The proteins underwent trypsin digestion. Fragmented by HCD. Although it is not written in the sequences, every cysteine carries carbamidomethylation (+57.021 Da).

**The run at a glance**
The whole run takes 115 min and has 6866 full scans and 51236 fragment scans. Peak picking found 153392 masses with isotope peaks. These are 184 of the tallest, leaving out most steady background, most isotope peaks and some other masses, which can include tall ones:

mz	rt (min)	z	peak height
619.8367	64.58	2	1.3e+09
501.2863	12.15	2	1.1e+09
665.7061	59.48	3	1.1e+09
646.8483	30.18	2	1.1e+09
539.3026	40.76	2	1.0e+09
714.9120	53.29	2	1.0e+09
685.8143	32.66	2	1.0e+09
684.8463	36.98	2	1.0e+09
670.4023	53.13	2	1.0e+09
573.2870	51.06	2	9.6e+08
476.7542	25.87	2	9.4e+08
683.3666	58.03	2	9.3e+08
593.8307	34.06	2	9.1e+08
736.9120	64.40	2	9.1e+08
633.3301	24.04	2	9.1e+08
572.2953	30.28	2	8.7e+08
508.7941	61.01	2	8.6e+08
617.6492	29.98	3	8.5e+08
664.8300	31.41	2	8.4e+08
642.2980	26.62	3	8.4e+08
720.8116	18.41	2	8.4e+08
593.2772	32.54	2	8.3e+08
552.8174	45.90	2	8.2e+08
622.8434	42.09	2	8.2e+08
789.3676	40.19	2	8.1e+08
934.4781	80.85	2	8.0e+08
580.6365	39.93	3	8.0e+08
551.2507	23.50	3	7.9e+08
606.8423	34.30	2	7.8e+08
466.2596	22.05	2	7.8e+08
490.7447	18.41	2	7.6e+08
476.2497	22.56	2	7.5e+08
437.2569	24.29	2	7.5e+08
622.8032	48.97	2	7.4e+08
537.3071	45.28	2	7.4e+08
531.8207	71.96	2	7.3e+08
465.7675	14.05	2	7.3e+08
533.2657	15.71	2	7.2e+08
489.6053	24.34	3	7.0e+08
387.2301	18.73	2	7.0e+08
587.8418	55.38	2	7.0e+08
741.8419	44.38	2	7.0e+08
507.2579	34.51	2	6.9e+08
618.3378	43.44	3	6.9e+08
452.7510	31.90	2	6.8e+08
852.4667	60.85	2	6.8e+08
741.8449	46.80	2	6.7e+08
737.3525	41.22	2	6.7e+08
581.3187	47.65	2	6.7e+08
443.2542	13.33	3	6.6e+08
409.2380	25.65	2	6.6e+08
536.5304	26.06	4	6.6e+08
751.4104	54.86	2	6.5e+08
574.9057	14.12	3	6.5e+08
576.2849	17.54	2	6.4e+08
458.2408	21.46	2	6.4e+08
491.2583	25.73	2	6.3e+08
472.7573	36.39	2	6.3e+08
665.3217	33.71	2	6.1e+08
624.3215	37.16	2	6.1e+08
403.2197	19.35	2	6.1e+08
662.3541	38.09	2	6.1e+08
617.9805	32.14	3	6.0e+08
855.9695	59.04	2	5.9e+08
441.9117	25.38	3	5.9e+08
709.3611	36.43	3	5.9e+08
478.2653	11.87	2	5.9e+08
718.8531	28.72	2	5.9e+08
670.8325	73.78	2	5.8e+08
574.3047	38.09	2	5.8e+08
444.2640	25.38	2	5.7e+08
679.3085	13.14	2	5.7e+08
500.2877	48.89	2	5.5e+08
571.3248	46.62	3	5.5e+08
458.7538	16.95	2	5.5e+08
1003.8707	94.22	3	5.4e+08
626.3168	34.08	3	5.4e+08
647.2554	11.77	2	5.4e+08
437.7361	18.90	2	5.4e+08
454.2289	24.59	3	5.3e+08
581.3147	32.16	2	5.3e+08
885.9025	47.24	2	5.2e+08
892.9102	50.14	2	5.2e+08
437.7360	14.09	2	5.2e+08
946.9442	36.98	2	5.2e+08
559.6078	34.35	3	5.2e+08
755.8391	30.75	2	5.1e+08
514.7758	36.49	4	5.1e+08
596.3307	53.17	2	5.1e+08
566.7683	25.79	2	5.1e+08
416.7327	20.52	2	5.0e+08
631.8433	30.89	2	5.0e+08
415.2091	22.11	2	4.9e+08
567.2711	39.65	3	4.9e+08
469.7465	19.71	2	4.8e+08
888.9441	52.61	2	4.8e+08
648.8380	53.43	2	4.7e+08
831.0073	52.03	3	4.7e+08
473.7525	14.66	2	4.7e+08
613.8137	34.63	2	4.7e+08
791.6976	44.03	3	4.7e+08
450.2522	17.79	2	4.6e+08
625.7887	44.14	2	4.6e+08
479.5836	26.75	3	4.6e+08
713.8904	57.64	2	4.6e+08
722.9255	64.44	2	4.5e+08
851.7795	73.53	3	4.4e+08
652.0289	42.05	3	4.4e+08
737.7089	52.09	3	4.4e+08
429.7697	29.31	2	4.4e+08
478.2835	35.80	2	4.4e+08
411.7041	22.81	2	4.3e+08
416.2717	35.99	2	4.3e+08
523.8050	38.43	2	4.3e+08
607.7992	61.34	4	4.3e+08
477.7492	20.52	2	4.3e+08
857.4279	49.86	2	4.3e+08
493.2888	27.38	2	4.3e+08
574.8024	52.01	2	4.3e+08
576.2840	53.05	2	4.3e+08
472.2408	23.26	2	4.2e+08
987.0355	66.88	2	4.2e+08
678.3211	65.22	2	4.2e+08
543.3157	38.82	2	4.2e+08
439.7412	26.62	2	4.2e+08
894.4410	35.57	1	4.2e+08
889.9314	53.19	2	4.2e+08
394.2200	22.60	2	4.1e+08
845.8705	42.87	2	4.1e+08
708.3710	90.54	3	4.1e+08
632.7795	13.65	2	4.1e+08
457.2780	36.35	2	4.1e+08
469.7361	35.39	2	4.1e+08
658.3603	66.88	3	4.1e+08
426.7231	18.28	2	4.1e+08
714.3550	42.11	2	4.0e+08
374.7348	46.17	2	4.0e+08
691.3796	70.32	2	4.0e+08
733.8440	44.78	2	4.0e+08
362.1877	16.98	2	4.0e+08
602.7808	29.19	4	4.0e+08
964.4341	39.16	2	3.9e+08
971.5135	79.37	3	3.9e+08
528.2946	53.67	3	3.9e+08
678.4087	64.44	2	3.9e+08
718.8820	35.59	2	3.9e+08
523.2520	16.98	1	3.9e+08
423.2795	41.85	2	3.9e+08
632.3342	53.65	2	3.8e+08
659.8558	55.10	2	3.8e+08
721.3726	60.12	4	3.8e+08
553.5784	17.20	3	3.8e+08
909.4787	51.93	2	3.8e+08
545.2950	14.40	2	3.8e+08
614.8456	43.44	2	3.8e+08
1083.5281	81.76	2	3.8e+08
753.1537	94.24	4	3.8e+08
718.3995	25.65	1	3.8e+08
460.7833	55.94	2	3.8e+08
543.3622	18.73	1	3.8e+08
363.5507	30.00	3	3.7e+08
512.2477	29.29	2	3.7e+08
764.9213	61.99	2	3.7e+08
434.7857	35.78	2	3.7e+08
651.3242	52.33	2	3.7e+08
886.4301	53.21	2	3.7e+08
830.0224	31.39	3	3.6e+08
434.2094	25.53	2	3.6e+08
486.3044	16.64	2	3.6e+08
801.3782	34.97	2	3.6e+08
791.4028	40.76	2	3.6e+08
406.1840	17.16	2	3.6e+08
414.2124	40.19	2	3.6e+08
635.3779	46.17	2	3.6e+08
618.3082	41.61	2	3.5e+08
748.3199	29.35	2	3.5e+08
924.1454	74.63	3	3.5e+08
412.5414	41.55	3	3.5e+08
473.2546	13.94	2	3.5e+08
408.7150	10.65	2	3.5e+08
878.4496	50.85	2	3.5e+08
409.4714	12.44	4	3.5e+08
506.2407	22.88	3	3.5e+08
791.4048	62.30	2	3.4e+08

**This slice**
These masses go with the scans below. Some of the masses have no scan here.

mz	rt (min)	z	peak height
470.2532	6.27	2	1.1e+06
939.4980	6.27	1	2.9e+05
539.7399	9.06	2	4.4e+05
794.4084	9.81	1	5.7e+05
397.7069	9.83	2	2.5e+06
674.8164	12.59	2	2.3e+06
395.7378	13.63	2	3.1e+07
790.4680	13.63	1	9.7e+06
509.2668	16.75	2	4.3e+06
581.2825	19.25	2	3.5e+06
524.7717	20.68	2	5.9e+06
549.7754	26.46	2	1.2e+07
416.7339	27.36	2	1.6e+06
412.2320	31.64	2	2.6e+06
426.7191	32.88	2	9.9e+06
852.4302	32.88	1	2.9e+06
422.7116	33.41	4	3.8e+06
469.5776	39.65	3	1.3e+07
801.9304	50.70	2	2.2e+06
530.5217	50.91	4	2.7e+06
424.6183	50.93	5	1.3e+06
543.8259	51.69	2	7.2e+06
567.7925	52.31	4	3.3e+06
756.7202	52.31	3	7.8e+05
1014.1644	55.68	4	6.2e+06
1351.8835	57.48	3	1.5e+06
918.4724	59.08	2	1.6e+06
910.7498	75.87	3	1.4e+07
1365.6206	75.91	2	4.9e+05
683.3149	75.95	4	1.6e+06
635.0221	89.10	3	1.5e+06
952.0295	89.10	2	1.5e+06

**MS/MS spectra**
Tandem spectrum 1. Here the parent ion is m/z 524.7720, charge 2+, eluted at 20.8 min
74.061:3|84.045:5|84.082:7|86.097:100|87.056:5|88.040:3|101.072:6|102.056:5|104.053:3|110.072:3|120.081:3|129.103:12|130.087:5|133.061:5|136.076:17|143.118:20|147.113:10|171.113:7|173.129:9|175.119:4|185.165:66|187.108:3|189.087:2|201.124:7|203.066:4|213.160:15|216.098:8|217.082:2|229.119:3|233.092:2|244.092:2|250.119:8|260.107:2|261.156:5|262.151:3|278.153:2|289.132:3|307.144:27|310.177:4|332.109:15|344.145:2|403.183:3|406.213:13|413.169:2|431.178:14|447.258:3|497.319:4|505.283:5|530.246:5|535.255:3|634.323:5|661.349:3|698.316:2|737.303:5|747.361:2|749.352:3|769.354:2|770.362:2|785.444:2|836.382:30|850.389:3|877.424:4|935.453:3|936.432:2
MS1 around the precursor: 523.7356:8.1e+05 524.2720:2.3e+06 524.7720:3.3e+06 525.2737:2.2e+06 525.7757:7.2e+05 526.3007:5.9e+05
Candidate peptides:
1) LVSDEVVCK | 0.99
Identified fragments: L/I immonium at 86.097 | a2 at 185.165 | y7 at 836.382 | y2 at 307.144 | b2 at 213.160 | internal-SDE at 332.109 | internal-VSDE at 431.178 | y3 at 406.213 | y1-18 at 129.103 | y1 at 147.113 | K-17 immonium at 84.082 | internal-EV-28 at 201.124 | y1-17 at 130.087 | y5 at 634.323 | E-18 immonium at 84.045 | y4 at 505.283 | E immonium at 102.056 | internal-SD at 203.066 | y6 at 749.352 | D immonium at 88.040 | y2-18 at 289.132 | y8 at 935.453 | internal-EV at 229.119 | internal-VS at 187.108 | internal-VC at 260.107 | internal-DEV at 344.145

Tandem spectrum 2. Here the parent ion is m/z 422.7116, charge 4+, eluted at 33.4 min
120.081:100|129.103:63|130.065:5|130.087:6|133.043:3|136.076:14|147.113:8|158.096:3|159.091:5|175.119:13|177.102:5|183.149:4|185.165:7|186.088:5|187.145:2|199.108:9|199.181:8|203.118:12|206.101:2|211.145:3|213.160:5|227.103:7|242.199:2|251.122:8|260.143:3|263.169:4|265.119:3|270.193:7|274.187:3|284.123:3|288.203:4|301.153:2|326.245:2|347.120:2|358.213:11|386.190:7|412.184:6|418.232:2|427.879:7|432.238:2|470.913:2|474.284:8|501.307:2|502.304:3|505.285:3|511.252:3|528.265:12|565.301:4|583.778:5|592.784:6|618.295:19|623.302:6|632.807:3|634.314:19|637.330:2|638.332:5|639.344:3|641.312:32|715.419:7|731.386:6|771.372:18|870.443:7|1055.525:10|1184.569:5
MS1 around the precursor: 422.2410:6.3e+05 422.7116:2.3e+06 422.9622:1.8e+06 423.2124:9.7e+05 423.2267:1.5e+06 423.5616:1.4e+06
Candidate peptides:
1) FMKPEGQVHCWIR | 0.99
Identified fragments: F immonium at 120.081 | y10(2+) at 641.312 | y4 at 634.314 | y5 at 771.372 | y1 at 175.119 | y8(2+) at 528.265 | y8 at 1055.525 | internal-PE-28 at 199.108 | a2 at 251.122 | y3 at 474.284 | internal-PE at 227.103 | y5(2+) at 386.190 | y10(3+) at 427.879 | y6 at 870.443 | y2-18 at 270.193 | y9(2+) at 592.784 | internal-PEGQ at 412.184 | y9 at 1184.569 | internal-GQ at 186.088 | y9-18(2+) at 583.778 | W immonium at 159.091 | y2 at 288.203 | internal-MK at 260.143 | C(cam) immonium at 133.043 | internal-PEG at 284.123 | internal-PEGQV at 511.252 | y10-17(2+) at 632.807 | internal-CW at 347.120

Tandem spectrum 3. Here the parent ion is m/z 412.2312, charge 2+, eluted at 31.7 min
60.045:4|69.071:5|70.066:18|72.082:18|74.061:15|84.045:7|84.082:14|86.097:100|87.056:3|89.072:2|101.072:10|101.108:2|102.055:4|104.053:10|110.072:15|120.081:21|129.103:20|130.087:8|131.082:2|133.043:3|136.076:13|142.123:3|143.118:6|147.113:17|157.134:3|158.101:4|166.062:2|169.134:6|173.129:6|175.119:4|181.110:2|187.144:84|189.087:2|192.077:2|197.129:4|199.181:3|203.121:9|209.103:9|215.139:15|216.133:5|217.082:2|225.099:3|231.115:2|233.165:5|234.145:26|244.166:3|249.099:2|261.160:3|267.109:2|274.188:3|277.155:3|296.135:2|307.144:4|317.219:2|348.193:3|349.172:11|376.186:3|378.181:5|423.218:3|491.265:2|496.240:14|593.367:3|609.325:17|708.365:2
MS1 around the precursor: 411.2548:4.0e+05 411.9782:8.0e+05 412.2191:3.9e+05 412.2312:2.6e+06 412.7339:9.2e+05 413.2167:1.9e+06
Candidate peptides:
1) TLIFDSK | 0.99
Identified fragments: L/I immonium at 86.097 | a2 at 187.144 | y2 at 234.145 | F immonium at 120.081 | y1-18 at 129.103 | y1 at 147.113 | y5 at 609.325 | b2 at 215.139 | a1 at 74.061 | K-17 immonium at 84.082 | y4 at 496.240 | y3 at 349.172 | y1-17 at 130.087 | y2-18 at 216.133 | internal-IF-28 at 233.165 | S immonium at 60.045 | b2-18 at 197.129 | internal-IF at 261.160 | internal-IFD at 376.186 | K immonium at 101.108

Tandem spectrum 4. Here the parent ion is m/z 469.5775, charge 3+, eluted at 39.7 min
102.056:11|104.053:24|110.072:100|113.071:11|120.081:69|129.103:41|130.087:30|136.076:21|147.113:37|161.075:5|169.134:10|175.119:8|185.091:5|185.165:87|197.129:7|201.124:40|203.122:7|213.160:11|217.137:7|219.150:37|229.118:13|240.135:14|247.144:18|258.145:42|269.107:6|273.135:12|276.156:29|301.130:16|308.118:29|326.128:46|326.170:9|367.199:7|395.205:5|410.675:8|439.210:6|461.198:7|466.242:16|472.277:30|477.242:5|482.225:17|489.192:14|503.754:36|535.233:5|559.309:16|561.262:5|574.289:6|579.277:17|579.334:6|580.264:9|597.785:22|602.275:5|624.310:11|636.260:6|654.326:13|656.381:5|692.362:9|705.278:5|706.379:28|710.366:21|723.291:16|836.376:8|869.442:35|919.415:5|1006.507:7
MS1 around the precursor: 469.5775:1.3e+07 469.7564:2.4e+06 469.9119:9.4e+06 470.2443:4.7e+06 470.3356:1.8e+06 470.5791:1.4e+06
Candidate peptides:
1) VIGMHYFSPVEK | 0.99
Identified fragments: H immonium at 110.072 | a2 at 185.165 | F immonium at 120.081 | internal-GMH at 326.128 | y2-18 at 258.145 | y1-18 at 129.103 | internal-VE-28 at 201.124 | y1 at 147.113 | y8(2+) at 503.754 | y7 at 869.442 | y1-17 at 130.087 | y4 at 472.277 | y2 at 276.156 | y6 at 706.379 | M immonium at 104.053 | y10(2+) at 597.785 | Y immonium at 136.076 | y5 at 559.309 | internal-HY at 301.130 | internal-GMHY at 489.192 | internal-VE at 229.118 | y11(2+) at 654.326 | internal-HY-28 at 273.135 | E immonium at 102.056 | b2 at 213.160 | internal-PV-28 at 169.134 | internal-PVE at 326.170 | internal-PV at 197.129 | y8 at 1006.507 | internal-IGMH at 439.210 | internal-MH at 269.107 | internal-SP at 185.091 | internal-HYFS at 535.233

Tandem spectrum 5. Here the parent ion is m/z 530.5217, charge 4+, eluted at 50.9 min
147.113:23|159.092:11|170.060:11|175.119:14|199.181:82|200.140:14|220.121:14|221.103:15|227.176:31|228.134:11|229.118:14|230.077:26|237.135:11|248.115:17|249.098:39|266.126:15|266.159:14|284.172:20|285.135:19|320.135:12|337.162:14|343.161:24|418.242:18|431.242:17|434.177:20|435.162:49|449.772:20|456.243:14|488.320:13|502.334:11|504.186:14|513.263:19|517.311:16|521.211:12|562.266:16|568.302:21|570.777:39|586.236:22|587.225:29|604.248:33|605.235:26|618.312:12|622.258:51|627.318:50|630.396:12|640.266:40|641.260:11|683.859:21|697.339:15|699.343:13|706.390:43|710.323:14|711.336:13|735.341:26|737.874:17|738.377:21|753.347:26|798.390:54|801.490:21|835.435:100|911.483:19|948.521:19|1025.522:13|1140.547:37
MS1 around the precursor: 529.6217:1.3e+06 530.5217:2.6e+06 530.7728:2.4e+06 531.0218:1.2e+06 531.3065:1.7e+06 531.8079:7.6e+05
Candidate peptides:
1) QHADSTIIIDNLTEHFHK | 0.99
Identified fragments: y6 at 798.390 | b6-18 at 622.258 | y10(2+) at 627.318 | b4-17 at 435.162 | b6 at 640.266 | y9(2+) at 570.777 | b2-17 at 249.098 | y9 at 1140.547 | b7-18 at 735.341 | b7 at 753.347 | internal-DN at 230.077 | internal-IDN at 343.161 | y1 at 147.113 | y4 at 568.302 | y11(2+) at 683.859 | y2 at 284.172 | b4-18 at 434.177 | y7 at 911.483 | y8(2+) at 513.263 | internal-HF at 285.135 | y3 at 431.242 | b2-18 at 248.115 | y9-17(2+) at 562.266 | y5 at 697.339 | b2 at 266.126 | internal-ID at 229.118 | b3 at 337.162 | y2-18 at 266.159 | y7(2+) at 456.243 | internal-NL-28 at 200.140 | y8 at 1025.522 | b5-18 at 521.211 | b3-17 at 320.135 | y10-18(2+) at 618.312 | internal-NL at 228.134
Probable co-eluting peptide: LLESMLLSR, 2+, precursor 531.31. Ions: y1 at 175.119 | b2 at 227.176 | y4 at 488.320 | y6 at 706.390 | y7 at 835.435 | y8 at 948.521

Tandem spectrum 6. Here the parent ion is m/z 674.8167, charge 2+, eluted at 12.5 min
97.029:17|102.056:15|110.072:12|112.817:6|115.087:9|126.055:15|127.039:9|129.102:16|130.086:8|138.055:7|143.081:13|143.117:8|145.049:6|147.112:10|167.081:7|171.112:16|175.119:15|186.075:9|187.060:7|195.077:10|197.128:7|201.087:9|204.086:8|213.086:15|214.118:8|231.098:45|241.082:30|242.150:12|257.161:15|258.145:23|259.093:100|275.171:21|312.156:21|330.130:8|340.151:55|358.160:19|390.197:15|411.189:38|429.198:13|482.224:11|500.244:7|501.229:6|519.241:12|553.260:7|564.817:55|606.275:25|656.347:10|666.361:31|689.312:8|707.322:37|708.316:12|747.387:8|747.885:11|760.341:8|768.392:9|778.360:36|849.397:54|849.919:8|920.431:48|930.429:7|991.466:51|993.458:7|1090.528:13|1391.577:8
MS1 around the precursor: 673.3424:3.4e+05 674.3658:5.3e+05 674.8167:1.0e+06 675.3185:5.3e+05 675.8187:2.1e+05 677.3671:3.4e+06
Candidate peptides:
1) EEVAAAATSEDQK | 0.99
Identified fragments: b2 at 259.093 | b3-18 at 340.151 | y8 at 849.397 | y10 at 991.466 | y9 at 920.431 | a2 at 231.098 | b4-18 at 411.189 | y6 at 707.322 | y7 at 778.360 | b2-18 at 241.082 | y5 at 606.275 | y2-17 at 258.145 | y2 at 275.171 | b3 at 358.160 | internal-VA at 171.112 | y1-18 at 129.102 | a1 at 102.056 | y2-18 at 257.161 | y3 at 390.197 | b4 at 429.198 | y11 at 1090.528 | internal-AA at 143.081 | y4 at 519.241 | internal-VAA at 242.150 | b5-18 at 482.224 | y1 at 147.112 | internal-AA-28 at 115.087 | y1-17 at 130.086 | internal-VA-28 at 143.117 | y7-18 at 760.341 | internal-AAA at 214.118 | y6-18 at 689.312 | b6-18 at 553.260 | y4-18 at 501.229

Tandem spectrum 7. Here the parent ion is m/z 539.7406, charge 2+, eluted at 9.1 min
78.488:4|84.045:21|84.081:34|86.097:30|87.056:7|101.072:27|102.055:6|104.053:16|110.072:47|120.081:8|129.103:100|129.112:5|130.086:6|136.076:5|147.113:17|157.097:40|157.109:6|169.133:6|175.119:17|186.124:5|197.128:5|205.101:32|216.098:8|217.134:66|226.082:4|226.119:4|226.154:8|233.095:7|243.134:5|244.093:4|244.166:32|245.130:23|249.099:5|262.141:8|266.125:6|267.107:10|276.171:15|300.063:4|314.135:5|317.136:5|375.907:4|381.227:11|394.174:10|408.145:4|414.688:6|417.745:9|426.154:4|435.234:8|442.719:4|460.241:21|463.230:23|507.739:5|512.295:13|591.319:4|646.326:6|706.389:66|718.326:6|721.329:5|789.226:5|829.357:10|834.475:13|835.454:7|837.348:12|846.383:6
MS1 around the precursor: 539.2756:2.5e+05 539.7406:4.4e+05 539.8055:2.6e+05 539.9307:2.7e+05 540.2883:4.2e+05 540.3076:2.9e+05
Candidate peptides:
1) TMQEEPTDK | 0.85
Identified fragments: y1-18 at 129.103 | K-17 immonium at 84.081 | a2 at 205.101 | Q immonium at 101.072 | E-18 immonium at 84.045 | y4 at 460.241 | y1 at 147.113 | M immonium at 104.053 | y7-17 at 829.357 | y2 at 262.141 | b2 at 233.095 | E immonium at 102.055 | y6 at 718.326 | y7 at 846.383 | y7-18(2+) at 414.688 | y1-17 at 130.086

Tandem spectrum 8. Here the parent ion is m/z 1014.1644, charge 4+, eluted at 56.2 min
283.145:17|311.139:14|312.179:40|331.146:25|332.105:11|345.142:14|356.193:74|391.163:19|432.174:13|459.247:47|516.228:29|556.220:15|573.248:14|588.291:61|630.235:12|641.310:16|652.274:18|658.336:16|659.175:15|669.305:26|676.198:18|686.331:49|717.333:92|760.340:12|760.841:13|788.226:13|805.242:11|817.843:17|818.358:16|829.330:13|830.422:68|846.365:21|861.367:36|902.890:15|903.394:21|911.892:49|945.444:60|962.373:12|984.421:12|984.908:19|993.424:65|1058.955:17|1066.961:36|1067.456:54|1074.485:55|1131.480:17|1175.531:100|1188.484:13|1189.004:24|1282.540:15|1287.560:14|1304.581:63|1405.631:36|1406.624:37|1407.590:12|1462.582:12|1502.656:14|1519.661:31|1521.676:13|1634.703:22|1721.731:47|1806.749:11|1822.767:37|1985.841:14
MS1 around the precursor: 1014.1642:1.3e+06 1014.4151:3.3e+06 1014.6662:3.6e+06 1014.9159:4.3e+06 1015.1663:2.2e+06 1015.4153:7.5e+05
Candidate peptides:
1) NQLCGLCGNNDDESTNEFYTSDNTETEDIEEFHR | 0.99
Identified fragments: y9 at 1175.531 | y5 at 717.333 | b3 at 356.193 | y6 at 830.422 | y16(2+) at 993.424 | y10 at 1304.581 | y4 at 588.291 | y7 at 945.444 | y8 at 1074.485 | y17(2+) 13C at 1067.456 | b6 at 686.331 | y15(2+) at 911.892 | y14 at 1721.731 | y3 at 459.247 | y2 at 312.179 | y11 13C at 1406.624 | y15 at 1822.767 | y17(2+) at 1066.961 | y14(2+) at 861.367 | y11 at 1405.631 | y12 at 1519.661 | b4 at 516.228 | b6-17 at 669.305 | internal-LCG at 331.146 | y13 at 1634.703 | b8 at 903.394 | b7 at 846.365 | internal-NEF at 391.163 | y16-17(2+) at 984.908 | y13(2+) at 817.843 | internal-FY-28 at 283.145 | b10 at 1131.480 | a6 at 658.336 | y15-18(2+) at 902.890 | b5-17 at 556.220 | y21(2+) at 1282.540 | b5 at 573.248 | internal-TNE at 345.142 | y16 at 1985.841 | y10-17 at 1287.560 | internal-FY at 311.139 | y12-17 at 1502.656 | internal-ESTN at 432.174 | b7-17 at 829.330 | y12(2+) 13C at 760.841 | y16-18(2+) at 984.421 | y12(2+) at 760.340 | internal-CGN at 332.105

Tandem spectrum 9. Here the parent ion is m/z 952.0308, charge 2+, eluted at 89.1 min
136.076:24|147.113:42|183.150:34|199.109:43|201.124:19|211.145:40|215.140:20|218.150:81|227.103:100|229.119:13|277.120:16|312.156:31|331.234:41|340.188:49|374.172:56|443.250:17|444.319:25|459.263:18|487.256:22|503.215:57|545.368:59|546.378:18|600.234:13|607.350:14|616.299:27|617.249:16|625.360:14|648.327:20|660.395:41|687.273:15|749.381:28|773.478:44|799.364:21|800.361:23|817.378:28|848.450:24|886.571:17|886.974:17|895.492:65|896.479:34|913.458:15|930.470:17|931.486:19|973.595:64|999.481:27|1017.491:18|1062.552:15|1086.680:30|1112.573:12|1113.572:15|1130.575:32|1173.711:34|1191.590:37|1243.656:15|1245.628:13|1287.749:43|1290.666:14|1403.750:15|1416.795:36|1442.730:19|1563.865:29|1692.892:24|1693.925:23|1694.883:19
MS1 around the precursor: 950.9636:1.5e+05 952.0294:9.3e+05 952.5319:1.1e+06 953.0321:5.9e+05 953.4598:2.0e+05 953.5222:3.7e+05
Candidate peptides:
1) IPEFENSLSIIDTLIAK | 0.99
Identified fragments: internal-PE at 227.103 | y2 at 218.150 | y16(2+) at 895.492 | y9 at 973.595 | y5 at 545.368 | internal-PEFE at 503.215 | internal-PEF at 374.172 | b3 at 340.188 | y7 at 773.478 | y12 at 1287.749 | internal-PE-28 at 199.109 | y1 at 147.113 | y3 at 331.234 | y6 at 660.395 | b2 at 211.145 | y13 at 1416.795 | a2 at 183.150 | y11 at 1173.711 | b10 at 1130.575 | y10 at 1086.680 | y14 at 1563.865 | b7 at 817.378 | b9-18 at 999.481 | b5 at 616.299 | y4 at 444.319 | b4 at 487.256 | b7-18 at 799.364 | internal-TL at 215.140 | y2-17 at 201.124 | a4 at 459.263 | b9 at 1017.491 | y16-17(2+) at 886.974 | internal-IIDT at 443.250 | y8 at 886.571 | internal-EF at 277.120 | b11 at 1243.656 | b10-18 13C at 1113.572 | internal-ID at 229.119 | b10-18 at 1112.573

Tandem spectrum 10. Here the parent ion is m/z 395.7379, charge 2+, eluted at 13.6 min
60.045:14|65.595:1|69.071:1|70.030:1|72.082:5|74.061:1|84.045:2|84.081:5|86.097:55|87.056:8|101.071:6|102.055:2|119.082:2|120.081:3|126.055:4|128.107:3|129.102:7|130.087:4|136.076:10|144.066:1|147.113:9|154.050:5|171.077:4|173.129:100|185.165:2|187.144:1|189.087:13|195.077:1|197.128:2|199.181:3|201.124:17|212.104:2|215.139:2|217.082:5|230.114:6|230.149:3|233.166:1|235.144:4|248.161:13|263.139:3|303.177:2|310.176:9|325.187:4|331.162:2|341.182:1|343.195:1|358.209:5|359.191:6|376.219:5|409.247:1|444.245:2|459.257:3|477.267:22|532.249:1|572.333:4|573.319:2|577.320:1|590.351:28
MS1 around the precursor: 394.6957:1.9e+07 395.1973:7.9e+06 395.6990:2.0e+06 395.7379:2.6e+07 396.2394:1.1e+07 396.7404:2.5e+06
Candidate peptides:
1) SLITQTK | 0.99
Identified fragments: a2 at 173.129 | L/I immonium at 86.097 | y5 at 590.351 | y4 at 477.267 | b2 at 201.124 | a1 at 60.045 | y2 at 248.161 | y1 at 147.113 | y1-18 at 129.102 | internal-TQ at 230.114 | y3-17 at 359.191 | Q immonium at 101.071 | K-17 immonium at 84.081 | y3-18 at 358.209 | y3 at 376.219 | y1-17 at 130.087 | internal-ITQ-18 at 325.187 | y2-18 at 230.149 | y4-18 at 459.257 | y5-17 at 573.319 | Q-17 immonium at 84.045 | internal-TQ-18 at 212.104 | internal-ITQT at 444.245 | internal-TQT at 331.162 | internal-IT-18 at 197.128 | internal-IT at 215.139 | internal-IT-28 at 187.144 | internal-ITQ at 343.195 | T immonium at 74.061

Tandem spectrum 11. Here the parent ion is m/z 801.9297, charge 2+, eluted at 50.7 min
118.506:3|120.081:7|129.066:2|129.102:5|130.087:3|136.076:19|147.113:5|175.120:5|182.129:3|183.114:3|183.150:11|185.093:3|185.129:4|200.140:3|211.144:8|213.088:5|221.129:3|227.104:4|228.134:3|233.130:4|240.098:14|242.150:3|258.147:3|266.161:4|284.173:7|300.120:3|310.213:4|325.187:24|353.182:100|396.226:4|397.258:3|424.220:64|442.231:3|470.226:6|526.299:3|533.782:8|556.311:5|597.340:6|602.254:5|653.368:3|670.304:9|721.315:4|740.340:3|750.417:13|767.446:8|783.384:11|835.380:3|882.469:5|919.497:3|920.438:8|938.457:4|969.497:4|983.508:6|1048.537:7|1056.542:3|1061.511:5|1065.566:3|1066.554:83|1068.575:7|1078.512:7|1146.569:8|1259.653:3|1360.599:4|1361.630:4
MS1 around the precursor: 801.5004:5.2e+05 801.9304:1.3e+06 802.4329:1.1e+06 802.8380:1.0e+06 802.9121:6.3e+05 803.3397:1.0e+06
Candidate peptides:
1) (pyro)-QQIAIPSDGIAEIHK | 0.99
Identified fragments: b3 at 353.182 | y10 at 1066.554 | b4 at 424.220 | a3 at 325.187 | b2 at 240.098 | y7-17 at 750.417 | internal-IP-28 at 183.150 | y10(2+) at 533.782 | y7 at 767.446 | internal-IP at 211.144 | y2 at 284.173 | y10-18 at 1048.537 | y5 at 597.340 | internal-PSDGI at 470.226 | y8 at 882.469 | y1-18 at 129.102 | y1 at 147.113 | y9 at 969.497 | a4 at 396.226 | y2-18 at 266.161 | internal-IA at 185.129 | internal-QI at 242.150 | internal-PS at 185.093 | y1-17 at 130.087 | y3 at 397.258 | internal-PSD at 300.120 | y4 at 526.299

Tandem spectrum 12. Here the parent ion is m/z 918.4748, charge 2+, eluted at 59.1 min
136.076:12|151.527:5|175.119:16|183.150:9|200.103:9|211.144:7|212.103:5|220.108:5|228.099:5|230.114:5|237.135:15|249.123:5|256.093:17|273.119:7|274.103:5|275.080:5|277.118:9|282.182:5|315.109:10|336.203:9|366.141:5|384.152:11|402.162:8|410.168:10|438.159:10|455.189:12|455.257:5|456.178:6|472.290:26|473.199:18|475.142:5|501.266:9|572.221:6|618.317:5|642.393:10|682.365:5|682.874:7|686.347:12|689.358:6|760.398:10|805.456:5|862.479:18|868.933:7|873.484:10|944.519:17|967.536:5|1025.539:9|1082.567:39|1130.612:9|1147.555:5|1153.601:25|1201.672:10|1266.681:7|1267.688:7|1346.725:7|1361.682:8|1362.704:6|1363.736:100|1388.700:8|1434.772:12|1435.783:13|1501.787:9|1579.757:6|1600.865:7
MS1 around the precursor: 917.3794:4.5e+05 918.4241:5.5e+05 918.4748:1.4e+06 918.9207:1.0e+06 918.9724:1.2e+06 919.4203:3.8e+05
Candidate peptides:
1) DGTQAPLAGYGYGLPLSR | 0.99
Identified fragments: y13 at 1363.736 | y10 at 1082.567 | y4 at 472.290 | y11 at 1153.601 | b5 at 473.199 | y8 at 862.479 | b3-18 at 256.093 | y1 at 175.119 | y14 13C at 1435.783 | Y immonium at 136.076 | b5-18 at 455.189 | y14 at 1434.772 | b4-18 at 384.152 | y6 at 642.393 | internal-QA at 200.103 | internal-PL-28 at 183.150 | y9 at 1025.539 | b4 at 402.162 | y12 13C at 1267.688 | internal-PL at 211.144 | y12 at 1266.681 | internal-TQ at 230.114 | internal-APL at 282.182 | y7 at 805.456 | y4-17 at 455.257 | internal-TQ-18 at 212.103 | y13(2+) at 682.365 | b3 at 274.103

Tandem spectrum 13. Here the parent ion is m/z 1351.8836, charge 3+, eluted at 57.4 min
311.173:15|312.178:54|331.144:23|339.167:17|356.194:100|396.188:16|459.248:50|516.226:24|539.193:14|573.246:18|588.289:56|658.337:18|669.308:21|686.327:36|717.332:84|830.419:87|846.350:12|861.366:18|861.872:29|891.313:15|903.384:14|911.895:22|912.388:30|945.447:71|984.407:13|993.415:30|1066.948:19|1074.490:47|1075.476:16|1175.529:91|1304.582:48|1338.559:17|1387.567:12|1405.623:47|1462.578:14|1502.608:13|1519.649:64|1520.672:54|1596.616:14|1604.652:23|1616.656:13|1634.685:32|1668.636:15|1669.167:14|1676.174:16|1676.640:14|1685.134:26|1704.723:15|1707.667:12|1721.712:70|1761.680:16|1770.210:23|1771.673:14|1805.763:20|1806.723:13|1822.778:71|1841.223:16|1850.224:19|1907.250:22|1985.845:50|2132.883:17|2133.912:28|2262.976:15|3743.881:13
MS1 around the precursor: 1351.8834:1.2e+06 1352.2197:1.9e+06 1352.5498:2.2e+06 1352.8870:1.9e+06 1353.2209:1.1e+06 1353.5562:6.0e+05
The same neutral mass as scan 8, at another charge. The peaks in common include that scan's y13, y14, y14(2+), y15, y15(2+), y16, y16(2+) and y17(2+).
Candidate peptides:
1) NQLCGLCGNNDDESTNEFYTSDNTETEDIEEFHR | 0.99
Identified fragments: b3 at 356.194 | y9 at 1175.529 | y6 at 830.419 | y5 at 717.332 | y7 at 945.447 | y15 at 1822.778 | y14 at 1721.712 | y12 at 1519.649 | y4 at 588.289 | y2 at 312.178 | y3 at 459.248 | y16 at 1985.845 | y10 at 1304.582 | y11 at 1405.623 | y8 at 1074.490 | b6 at 686.327 | y13 at 1634.685 | y16(2+) at 993.415 | y14(2+) 13C at 861.872 | b4 at 516.226 | y27(2+) at 1604.652 | internal-LCG at 331.144 | y15(2+) at 911.895 | b6-17 at 669.308 | y15-17 at 1805.763 | y17(2+) at 1066.948 | y14(2+) at 861.366 | a6 at 658.337 | b5 at 573.246 | y17 at 2132.883 | b3-17 at 339.167 | y22-17(2+) at 1338.559 | y28-17(2+) at 1676.174 | y31-17(2+) at 1841.223 | y14-17 at 1704.723 | b8 at 903.384 | y16-18(2+) at 984.407 | y13-18 at 1616.656 | b7 at 846.350

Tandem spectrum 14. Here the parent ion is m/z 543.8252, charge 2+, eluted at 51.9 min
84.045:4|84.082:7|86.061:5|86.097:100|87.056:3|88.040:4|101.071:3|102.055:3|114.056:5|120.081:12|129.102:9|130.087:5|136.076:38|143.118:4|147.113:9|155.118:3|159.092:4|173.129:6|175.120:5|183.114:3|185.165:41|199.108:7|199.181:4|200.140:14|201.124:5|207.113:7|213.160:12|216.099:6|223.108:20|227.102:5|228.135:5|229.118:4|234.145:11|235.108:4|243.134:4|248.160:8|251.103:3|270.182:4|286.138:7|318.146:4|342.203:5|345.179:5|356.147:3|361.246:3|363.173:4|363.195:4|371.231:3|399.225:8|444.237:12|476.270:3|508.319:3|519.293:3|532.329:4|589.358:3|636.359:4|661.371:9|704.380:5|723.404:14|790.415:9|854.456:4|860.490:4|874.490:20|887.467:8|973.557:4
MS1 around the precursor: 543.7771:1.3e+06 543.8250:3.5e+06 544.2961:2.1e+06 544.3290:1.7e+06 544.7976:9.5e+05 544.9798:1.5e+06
Candidate peptides:
1) IVGIDLIESK | 0.99
Identified fragments: L/I immonium at 86.097 | a2 at 185.165 | y8 at 874.490 | b2 at 213.160 | y2 at 234.145 | y1-18 at 129.102 | y1 at 147.113 | internal-GIDL at 399.225 | internal-GID at 286.138 | K-17 immonium at 84.082 | y3-18 at 345.179 | internal-IDL at 342.203 | y6 at 704.380 | y1-17 at 130.087 | D immonium at 88.040 | b3 at 270.182 | y9 at 973.557 | E-18 immonium at 84.045 | y4 at 476.270 | y5 at 589.358 | E immonium at 102.055

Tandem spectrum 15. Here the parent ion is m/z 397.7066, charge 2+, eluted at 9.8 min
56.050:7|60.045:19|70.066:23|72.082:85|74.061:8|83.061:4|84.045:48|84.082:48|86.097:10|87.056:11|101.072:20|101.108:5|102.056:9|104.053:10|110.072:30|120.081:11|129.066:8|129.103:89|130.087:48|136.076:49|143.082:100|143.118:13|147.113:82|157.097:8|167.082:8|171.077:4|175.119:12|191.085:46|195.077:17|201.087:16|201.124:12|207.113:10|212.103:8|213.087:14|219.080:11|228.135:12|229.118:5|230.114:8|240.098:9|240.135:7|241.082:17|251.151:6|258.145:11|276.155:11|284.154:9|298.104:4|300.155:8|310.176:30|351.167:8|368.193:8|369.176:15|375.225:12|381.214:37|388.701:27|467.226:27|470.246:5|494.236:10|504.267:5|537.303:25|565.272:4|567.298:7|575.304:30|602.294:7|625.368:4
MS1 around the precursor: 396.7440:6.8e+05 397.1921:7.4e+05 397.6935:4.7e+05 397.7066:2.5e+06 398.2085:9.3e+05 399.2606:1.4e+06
Candidate peptides:
1) QEGVAYK | 0.99
Identified fragments: y1-18 at 129.103 | V immonium at 72.082 | y1 at 147.113 | Y immonium at 136.076 | E-18 immonium at 84.045 | K-17 immonium at 84.082 | y1-17 at 130.087 | y3 at 381.214 | y2 at 310.176 | precursor-18(2+) at 388.701 | b5-18 at 467.226 | y5 at 537.303 | a1 at 101.072 | b2-17 at 241.082 | internal-GVA at 228.135 | b2-18 at 240.098 | E immonium at 102.056 | a2 at 230.114 | K immonium at 101.108 | b3-17 at 298.104

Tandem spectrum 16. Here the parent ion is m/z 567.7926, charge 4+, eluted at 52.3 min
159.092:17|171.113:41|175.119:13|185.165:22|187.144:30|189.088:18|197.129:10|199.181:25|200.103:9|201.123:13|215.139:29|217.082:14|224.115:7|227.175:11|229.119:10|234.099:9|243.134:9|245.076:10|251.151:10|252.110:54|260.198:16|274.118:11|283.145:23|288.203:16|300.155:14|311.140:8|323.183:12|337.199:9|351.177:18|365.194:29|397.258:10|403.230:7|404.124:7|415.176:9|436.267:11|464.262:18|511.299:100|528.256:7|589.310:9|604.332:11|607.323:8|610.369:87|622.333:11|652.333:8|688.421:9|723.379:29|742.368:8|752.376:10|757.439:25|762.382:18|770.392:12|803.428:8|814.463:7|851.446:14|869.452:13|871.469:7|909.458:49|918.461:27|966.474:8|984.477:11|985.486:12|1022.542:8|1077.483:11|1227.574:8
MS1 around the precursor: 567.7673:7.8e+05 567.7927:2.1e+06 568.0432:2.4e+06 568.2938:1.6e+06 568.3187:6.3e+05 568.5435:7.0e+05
Candidate peptides:
1) AVELLNHYVDENNFVGGHLK | 0.90
Identified fragments: y5 at 511.299 | y6 at 610.369 | internal-GGH at 252.110 | b2 at 171.113 | internal-LNH at 365.194 | y7 at 757.439 | internal-VGGH at 351.177 | y2 at 260.198 | b3 at 300.155 | y4-18 at 436.267 | y3 at 397.258 | internal-NHY at 415.176 | b9-17 at 1022.542 | internal-LNHY at 528.256 | y8 at 871.469

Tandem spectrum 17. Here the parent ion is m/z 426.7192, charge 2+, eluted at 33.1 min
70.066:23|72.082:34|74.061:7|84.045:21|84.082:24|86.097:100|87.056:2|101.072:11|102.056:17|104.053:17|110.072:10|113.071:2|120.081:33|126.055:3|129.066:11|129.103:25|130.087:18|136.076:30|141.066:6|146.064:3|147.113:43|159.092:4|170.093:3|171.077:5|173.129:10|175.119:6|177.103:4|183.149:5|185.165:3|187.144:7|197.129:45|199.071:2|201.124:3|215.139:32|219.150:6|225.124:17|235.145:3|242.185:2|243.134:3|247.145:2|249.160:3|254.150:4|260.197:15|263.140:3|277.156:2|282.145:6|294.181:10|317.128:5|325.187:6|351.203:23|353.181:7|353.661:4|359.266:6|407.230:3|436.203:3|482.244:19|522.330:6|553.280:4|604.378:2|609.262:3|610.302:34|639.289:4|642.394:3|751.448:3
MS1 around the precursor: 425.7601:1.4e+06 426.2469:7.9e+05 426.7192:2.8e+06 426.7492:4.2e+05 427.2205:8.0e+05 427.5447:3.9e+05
Candidate peptides:
1) ELGAMGFK | 0.99
Identified fragments: L/I immonium at 86.097 | y1 at 147.113 | y6 at 610.302 | F immonium at 120.081 | a2 at 215.139 | y1-18 at 129.103 | K-17 immonium at 84.082 | y3 at 351.203 | E-18 immonium at 84.045 | y4 at 482.244 | y1-17 at 130.087 | a1 at 102.056 | M immonium at 104.053 | b2-18 at 225.124 | internal-GA at 129.066 | internal-GA-28 at 101.072 | y2 at 294.181 | b4-18 at 353.181 | b3-18 at 282.145 | internal-GAMG at 317.128 | y5 at 553.280 | b2 at 243.134 | y2-17 at 277.156

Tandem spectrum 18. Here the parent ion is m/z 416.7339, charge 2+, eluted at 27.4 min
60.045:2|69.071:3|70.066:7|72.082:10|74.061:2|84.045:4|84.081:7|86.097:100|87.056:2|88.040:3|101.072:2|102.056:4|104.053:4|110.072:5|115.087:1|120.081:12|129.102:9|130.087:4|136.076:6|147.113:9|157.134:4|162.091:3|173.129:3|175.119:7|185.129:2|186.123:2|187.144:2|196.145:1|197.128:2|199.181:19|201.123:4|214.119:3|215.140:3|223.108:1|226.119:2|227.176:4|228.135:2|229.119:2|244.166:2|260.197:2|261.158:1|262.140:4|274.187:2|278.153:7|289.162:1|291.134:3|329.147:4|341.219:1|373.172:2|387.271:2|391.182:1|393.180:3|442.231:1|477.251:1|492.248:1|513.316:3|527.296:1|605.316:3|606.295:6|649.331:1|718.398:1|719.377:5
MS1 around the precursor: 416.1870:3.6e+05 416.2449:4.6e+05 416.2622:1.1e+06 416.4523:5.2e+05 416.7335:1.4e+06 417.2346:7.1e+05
Candidate peptides:
1) ILNVDMK | 0.99
Identified fragments: L/I immonium at 86.097 | a2 at 199.181 | V immonium at 72.082 | y1-18 at 129.102 | y1 at 147.113 | y2 at 278.153 | K-17 immonium at 84.081 | y5 at 606.295 | y6 at 719.377 | M immonium at 104.053 | y1-17 at 130.087 | b2 at 227.176 | internal-NVD at 329.147 | y3 at 393.180 | internal-NV at 214.119 | D immonium at 88.040 | internal-NV-28 at 186.123 | internal-LN at 228.135 | N immonium at 87.056 | b3 at 341.219 | y4 at 492.248 | internal-LNVD at 442.231

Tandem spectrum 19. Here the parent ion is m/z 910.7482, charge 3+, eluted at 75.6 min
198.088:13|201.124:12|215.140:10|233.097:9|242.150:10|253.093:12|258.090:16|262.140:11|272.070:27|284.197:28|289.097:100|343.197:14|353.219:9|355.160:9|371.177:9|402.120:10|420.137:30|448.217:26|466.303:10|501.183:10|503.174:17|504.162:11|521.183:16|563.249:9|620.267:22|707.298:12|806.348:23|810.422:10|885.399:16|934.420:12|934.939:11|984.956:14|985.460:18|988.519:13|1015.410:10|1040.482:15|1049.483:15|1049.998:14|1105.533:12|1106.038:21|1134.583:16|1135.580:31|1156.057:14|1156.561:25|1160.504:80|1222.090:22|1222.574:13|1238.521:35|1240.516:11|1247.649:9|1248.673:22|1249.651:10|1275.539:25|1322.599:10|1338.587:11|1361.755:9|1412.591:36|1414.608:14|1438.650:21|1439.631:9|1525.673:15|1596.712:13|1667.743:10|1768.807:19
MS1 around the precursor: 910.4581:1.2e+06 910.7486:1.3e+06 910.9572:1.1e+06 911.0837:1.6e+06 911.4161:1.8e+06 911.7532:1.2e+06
Candidate peptides:
1) CQMTLQTVTAALHDPEQWGDWDK | 0.99
Identified fragments: b2 at 289.097 | y9 at 1160.504 | y11 at 1412.591 | b3 at 420.137 | b2-17 at 272.070 | y3 at 448.217 | y10 at 1275.539 | y20(2+) 13C at 1156.561 | y6 at 806.348 | y5 at 620.267 | y19(2+) 13C at 1106.038 | y15 at 1768.807 | y17(2+) 13C at 985.460 | b4-18 at 503.174 | b4 at 521.183 | y18-17(2+) at 1040.482 | y12 at 1525.673 | y20(2+) at 1156.057 | internal-TLQ at 343.197 | y17(2+) at 984.956 | y13 at 1596.712 | internal-TV at 201.124 | internal-HD at 253.093 | y19(2+) at 1105.533 | y2 at 262.140 | b4-17 at 504.162 | y14 at 1667.743 | internal-TL at 215.140 | internal-LQ at 242.150 | y4 at 563.249 | internal-PEQ at 355.160 | internal-MT at 233.097

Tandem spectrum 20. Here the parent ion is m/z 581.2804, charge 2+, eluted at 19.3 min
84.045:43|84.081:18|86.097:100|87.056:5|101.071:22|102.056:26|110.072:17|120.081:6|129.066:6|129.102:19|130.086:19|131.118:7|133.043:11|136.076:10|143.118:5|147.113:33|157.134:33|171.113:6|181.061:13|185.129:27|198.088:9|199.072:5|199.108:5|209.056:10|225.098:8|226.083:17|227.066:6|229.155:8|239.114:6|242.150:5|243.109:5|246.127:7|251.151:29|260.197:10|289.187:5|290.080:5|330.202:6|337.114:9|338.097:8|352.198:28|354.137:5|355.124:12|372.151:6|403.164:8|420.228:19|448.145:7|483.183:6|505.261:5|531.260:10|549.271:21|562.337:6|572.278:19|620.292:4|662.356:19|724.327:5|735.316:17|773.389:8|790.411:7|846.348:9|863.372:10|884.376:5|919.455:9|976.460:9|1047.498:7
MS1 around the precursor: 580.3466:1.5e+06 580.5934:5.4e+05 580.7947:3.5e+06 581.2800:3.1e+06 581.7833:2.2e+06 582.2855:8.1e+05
Candidate peptides:
1) QNEQLECIK | 0.90
Identified fragments: L/I immonium at 86.097 | E-18 immonium at 84.045 | y1 at 147.113 | E immonium at 102.056 | a1 at 101.071 | y4 at 549.271 | y1-18 at 129.102 | y5 at 662.356 | precursor-18(2+) at 572.278 | y1-17 at 130.086 | y3 at 420.228 | K-17 immonium at 84.081 | b2-17 at 226.083 | b3-17 at 355.124 | C(cam) immonium at 133.043 | y4-18 at 531.260 | y2 at 260.197 | y7 at 919.455 | b2-18 at 225.098 | internal-LEC at 403.164 | y6-17 at 773.389 | y6 at 790.411 | b3 at 372.151 | b4-17 at 483.183 | b6-18 at 724.327 | b3-18 at 354.137 | internal-QL at 242.150 | b2 at 243.109 | internal-EC at 290.080 | N immonium at 87.056

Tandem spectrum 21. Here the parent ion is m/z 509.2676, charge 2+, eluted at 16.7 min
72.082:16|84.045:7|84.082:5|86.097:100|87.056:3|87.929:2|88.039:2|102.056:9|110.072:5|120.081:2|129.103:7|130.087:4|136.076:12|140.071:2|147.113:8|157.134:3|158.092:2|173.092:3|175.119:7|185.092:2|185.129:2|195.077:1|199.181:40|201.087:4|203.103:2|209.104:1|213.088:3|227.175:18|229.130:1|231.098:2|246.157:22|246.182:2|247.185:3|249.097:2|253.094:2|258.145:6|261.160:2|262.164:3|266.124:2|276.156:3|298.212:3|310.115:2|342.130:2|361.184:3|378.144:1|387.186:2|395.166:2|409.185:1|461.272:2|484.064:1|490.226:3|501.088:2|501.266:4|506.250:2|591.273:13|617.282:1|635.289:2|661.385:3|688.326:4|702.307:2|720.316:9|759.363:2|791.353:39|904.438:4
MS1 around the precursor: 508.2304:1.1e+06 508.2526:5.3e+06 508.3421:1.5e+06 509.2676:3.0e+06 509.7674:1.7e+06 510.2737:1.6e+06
Candidate peptides:
1) LLAETEDAR | 0.99
Identified fragments: L/I immonium at 86.097 | a2 at 199.181 | y7 at 791.353 | y2 at 246.157 | b2 at 227.175 | y5 at 591.273 | E immonium at 102.056 | y6 at 720.316 | y1 at 175.119 | E-18 immonium at 84.045 | y8 at 904.438 | internal-AE at 201.087 | internal-ET-18 at 213.088 | internal-LA-28 at 157.134 | y3 at 361.184 | b3 at 298.212 | internal-AE-28 at 173.092 | y4 at 490.226 | internal-LA at 185.129 | internal-ET at 231.098 | D immonium at 88.039 | y6-18 at 702.307 | y1-17 at 158.092 | internal-ET-28 at 203.103 | y2-17 at 229.130

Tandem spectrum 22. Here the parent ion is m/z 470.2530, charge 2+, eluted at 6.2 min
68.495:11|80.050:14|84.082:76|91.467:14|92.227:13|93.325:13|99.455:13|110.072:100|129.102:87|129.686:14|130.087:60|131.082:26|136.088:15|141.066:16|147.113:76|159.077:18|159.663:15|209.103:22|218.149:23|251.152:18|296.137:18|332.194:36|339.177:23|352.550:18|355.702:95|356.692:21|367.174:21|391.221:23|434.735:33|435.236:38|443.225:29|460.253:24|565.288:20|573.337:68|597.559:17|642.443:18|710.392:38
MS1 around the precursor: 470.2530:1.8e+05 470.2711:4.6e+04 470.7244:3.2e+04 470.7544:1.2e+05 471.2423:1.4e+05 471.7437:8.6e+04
Candidate peptides:
1) ASAHLQGGAK | 0.99
Identified fragments: H immonium at 110.072 | y7(2+) at 355.702 | y1-18 at 129.102 | K-17 immonium at 84.082 | y1 at 147.113 | y6 at 573.337 | y1-17 at 130.087 | y7 at 710.392 | y4 at 332.194 | y9(2+) at 434.735 | y5-17 at 443.225 | a2 at 131.082 | y5 at 460.253 | y8(2+) at 391.221 | y2 at 218.149 | a4 at 339.177 | internal-AH at 209.103 | b4 at 367.174 | b2 at 159.077 | internal-HL at 251.152 | internal-SAH at 296.137 | b2-18 at 141.066

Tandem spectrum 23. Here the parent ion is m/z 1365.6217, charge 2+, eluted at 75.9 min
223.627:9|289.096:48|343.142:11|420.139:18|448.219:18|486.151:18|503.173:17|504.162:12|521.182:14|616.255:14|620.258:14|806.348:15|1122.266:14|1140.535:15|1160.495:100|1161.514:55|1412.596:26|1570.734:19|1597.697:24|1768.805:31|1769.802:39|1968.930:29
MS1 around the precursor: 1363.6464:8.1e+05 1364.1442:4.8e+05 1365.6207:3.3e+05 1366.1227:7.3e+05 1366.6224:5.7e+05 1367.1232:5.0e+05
The same neutral mass as scan 19, at another charge and at about the same time. Recurring here: scan 19's b3, b4, y3, y5, y6, y9, y11 and y15.
Candidate peptides:
1) CQMTLQTVTAALHDPEQWGDWDK | 0.90
Identified fragments: y9 at 1160.495 | b2 at 289.096 | y15 13C at 1769.802 | y15 at 1768.805 | y17 at 1968.930 | y11 at 1412.596 | b14 at 1570.734 | y3 at 448.219 | b3 at 420.139 | b4-18 at 503.173 | y6 at 806.348 | y5 at 620.258 | b4 at 521.182 | b5-18 at 616.255 | b4-17 at 504.162

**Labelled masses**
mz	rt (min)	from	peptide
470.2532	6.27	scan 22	ASAHLQGGAK
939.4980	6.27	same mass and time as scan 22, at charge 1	ASAHLQGGAK
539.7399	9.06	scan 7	TMQEEPTDK
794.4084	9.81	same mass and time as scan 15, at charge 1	QEGVAYK
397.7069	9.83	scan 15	QEGVAYK
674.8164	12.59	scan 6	EEVAAAATSEDQK
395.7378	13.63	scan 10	SLITQTK
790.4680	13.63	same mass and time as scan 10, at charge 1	SLITQTK
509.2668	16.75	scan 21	LLAETEDAR
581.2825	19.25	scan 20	QNEQLECIK
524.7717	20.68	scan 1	LVSDEVVCK
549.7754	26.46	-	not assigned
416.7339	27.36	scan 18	ILNVDMK
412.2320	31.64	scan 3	TLIFDSK
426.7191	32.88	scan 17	ELGAMGFK
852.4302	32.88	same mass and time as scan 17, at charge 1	ELGAMGFK
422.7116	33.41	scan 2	FMKPEGQVHCWIR
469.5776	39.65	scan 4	VIGMHYFSPVEK
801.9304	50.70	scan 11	(pyro)-QQIAIPSDGIAEIHK
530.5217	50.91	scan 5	QHADSTIIIDNLTEHFHK
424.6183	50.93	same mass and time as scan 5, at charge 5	QHADSTIIIDNLTEHFHK
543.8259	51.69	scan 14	IVGIDLIESK
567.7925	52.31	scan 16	AVELLNHYVDENNFVGGHLK
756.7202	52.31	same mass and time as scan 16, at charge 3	AVELLNHYVDENNFVGGHLK
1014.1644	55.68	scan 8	NQLCGLCGNNDDESTNEFYTSDNTETEDIEEFHR
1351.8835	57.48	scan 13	NQLCGLCGNNDDESTNEFYTSDNTETEDIEEFHR
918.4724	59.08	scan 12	DGTQAPLAGYGYGLPLSR
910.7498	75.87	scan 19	CQMTLQTVTAALHDPEQWGDWDK
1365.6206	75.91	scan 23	CQMTLQTVTAALHDPEQWGDWDK
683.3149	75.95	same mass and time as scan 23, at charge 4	CQMTLQTVTAALHDPEQWGDWDK
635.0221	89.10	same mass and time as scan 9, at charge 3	IPEFENSLSIIDTLIAK
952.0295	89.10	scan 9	IPEFENSLSIIDTLIAK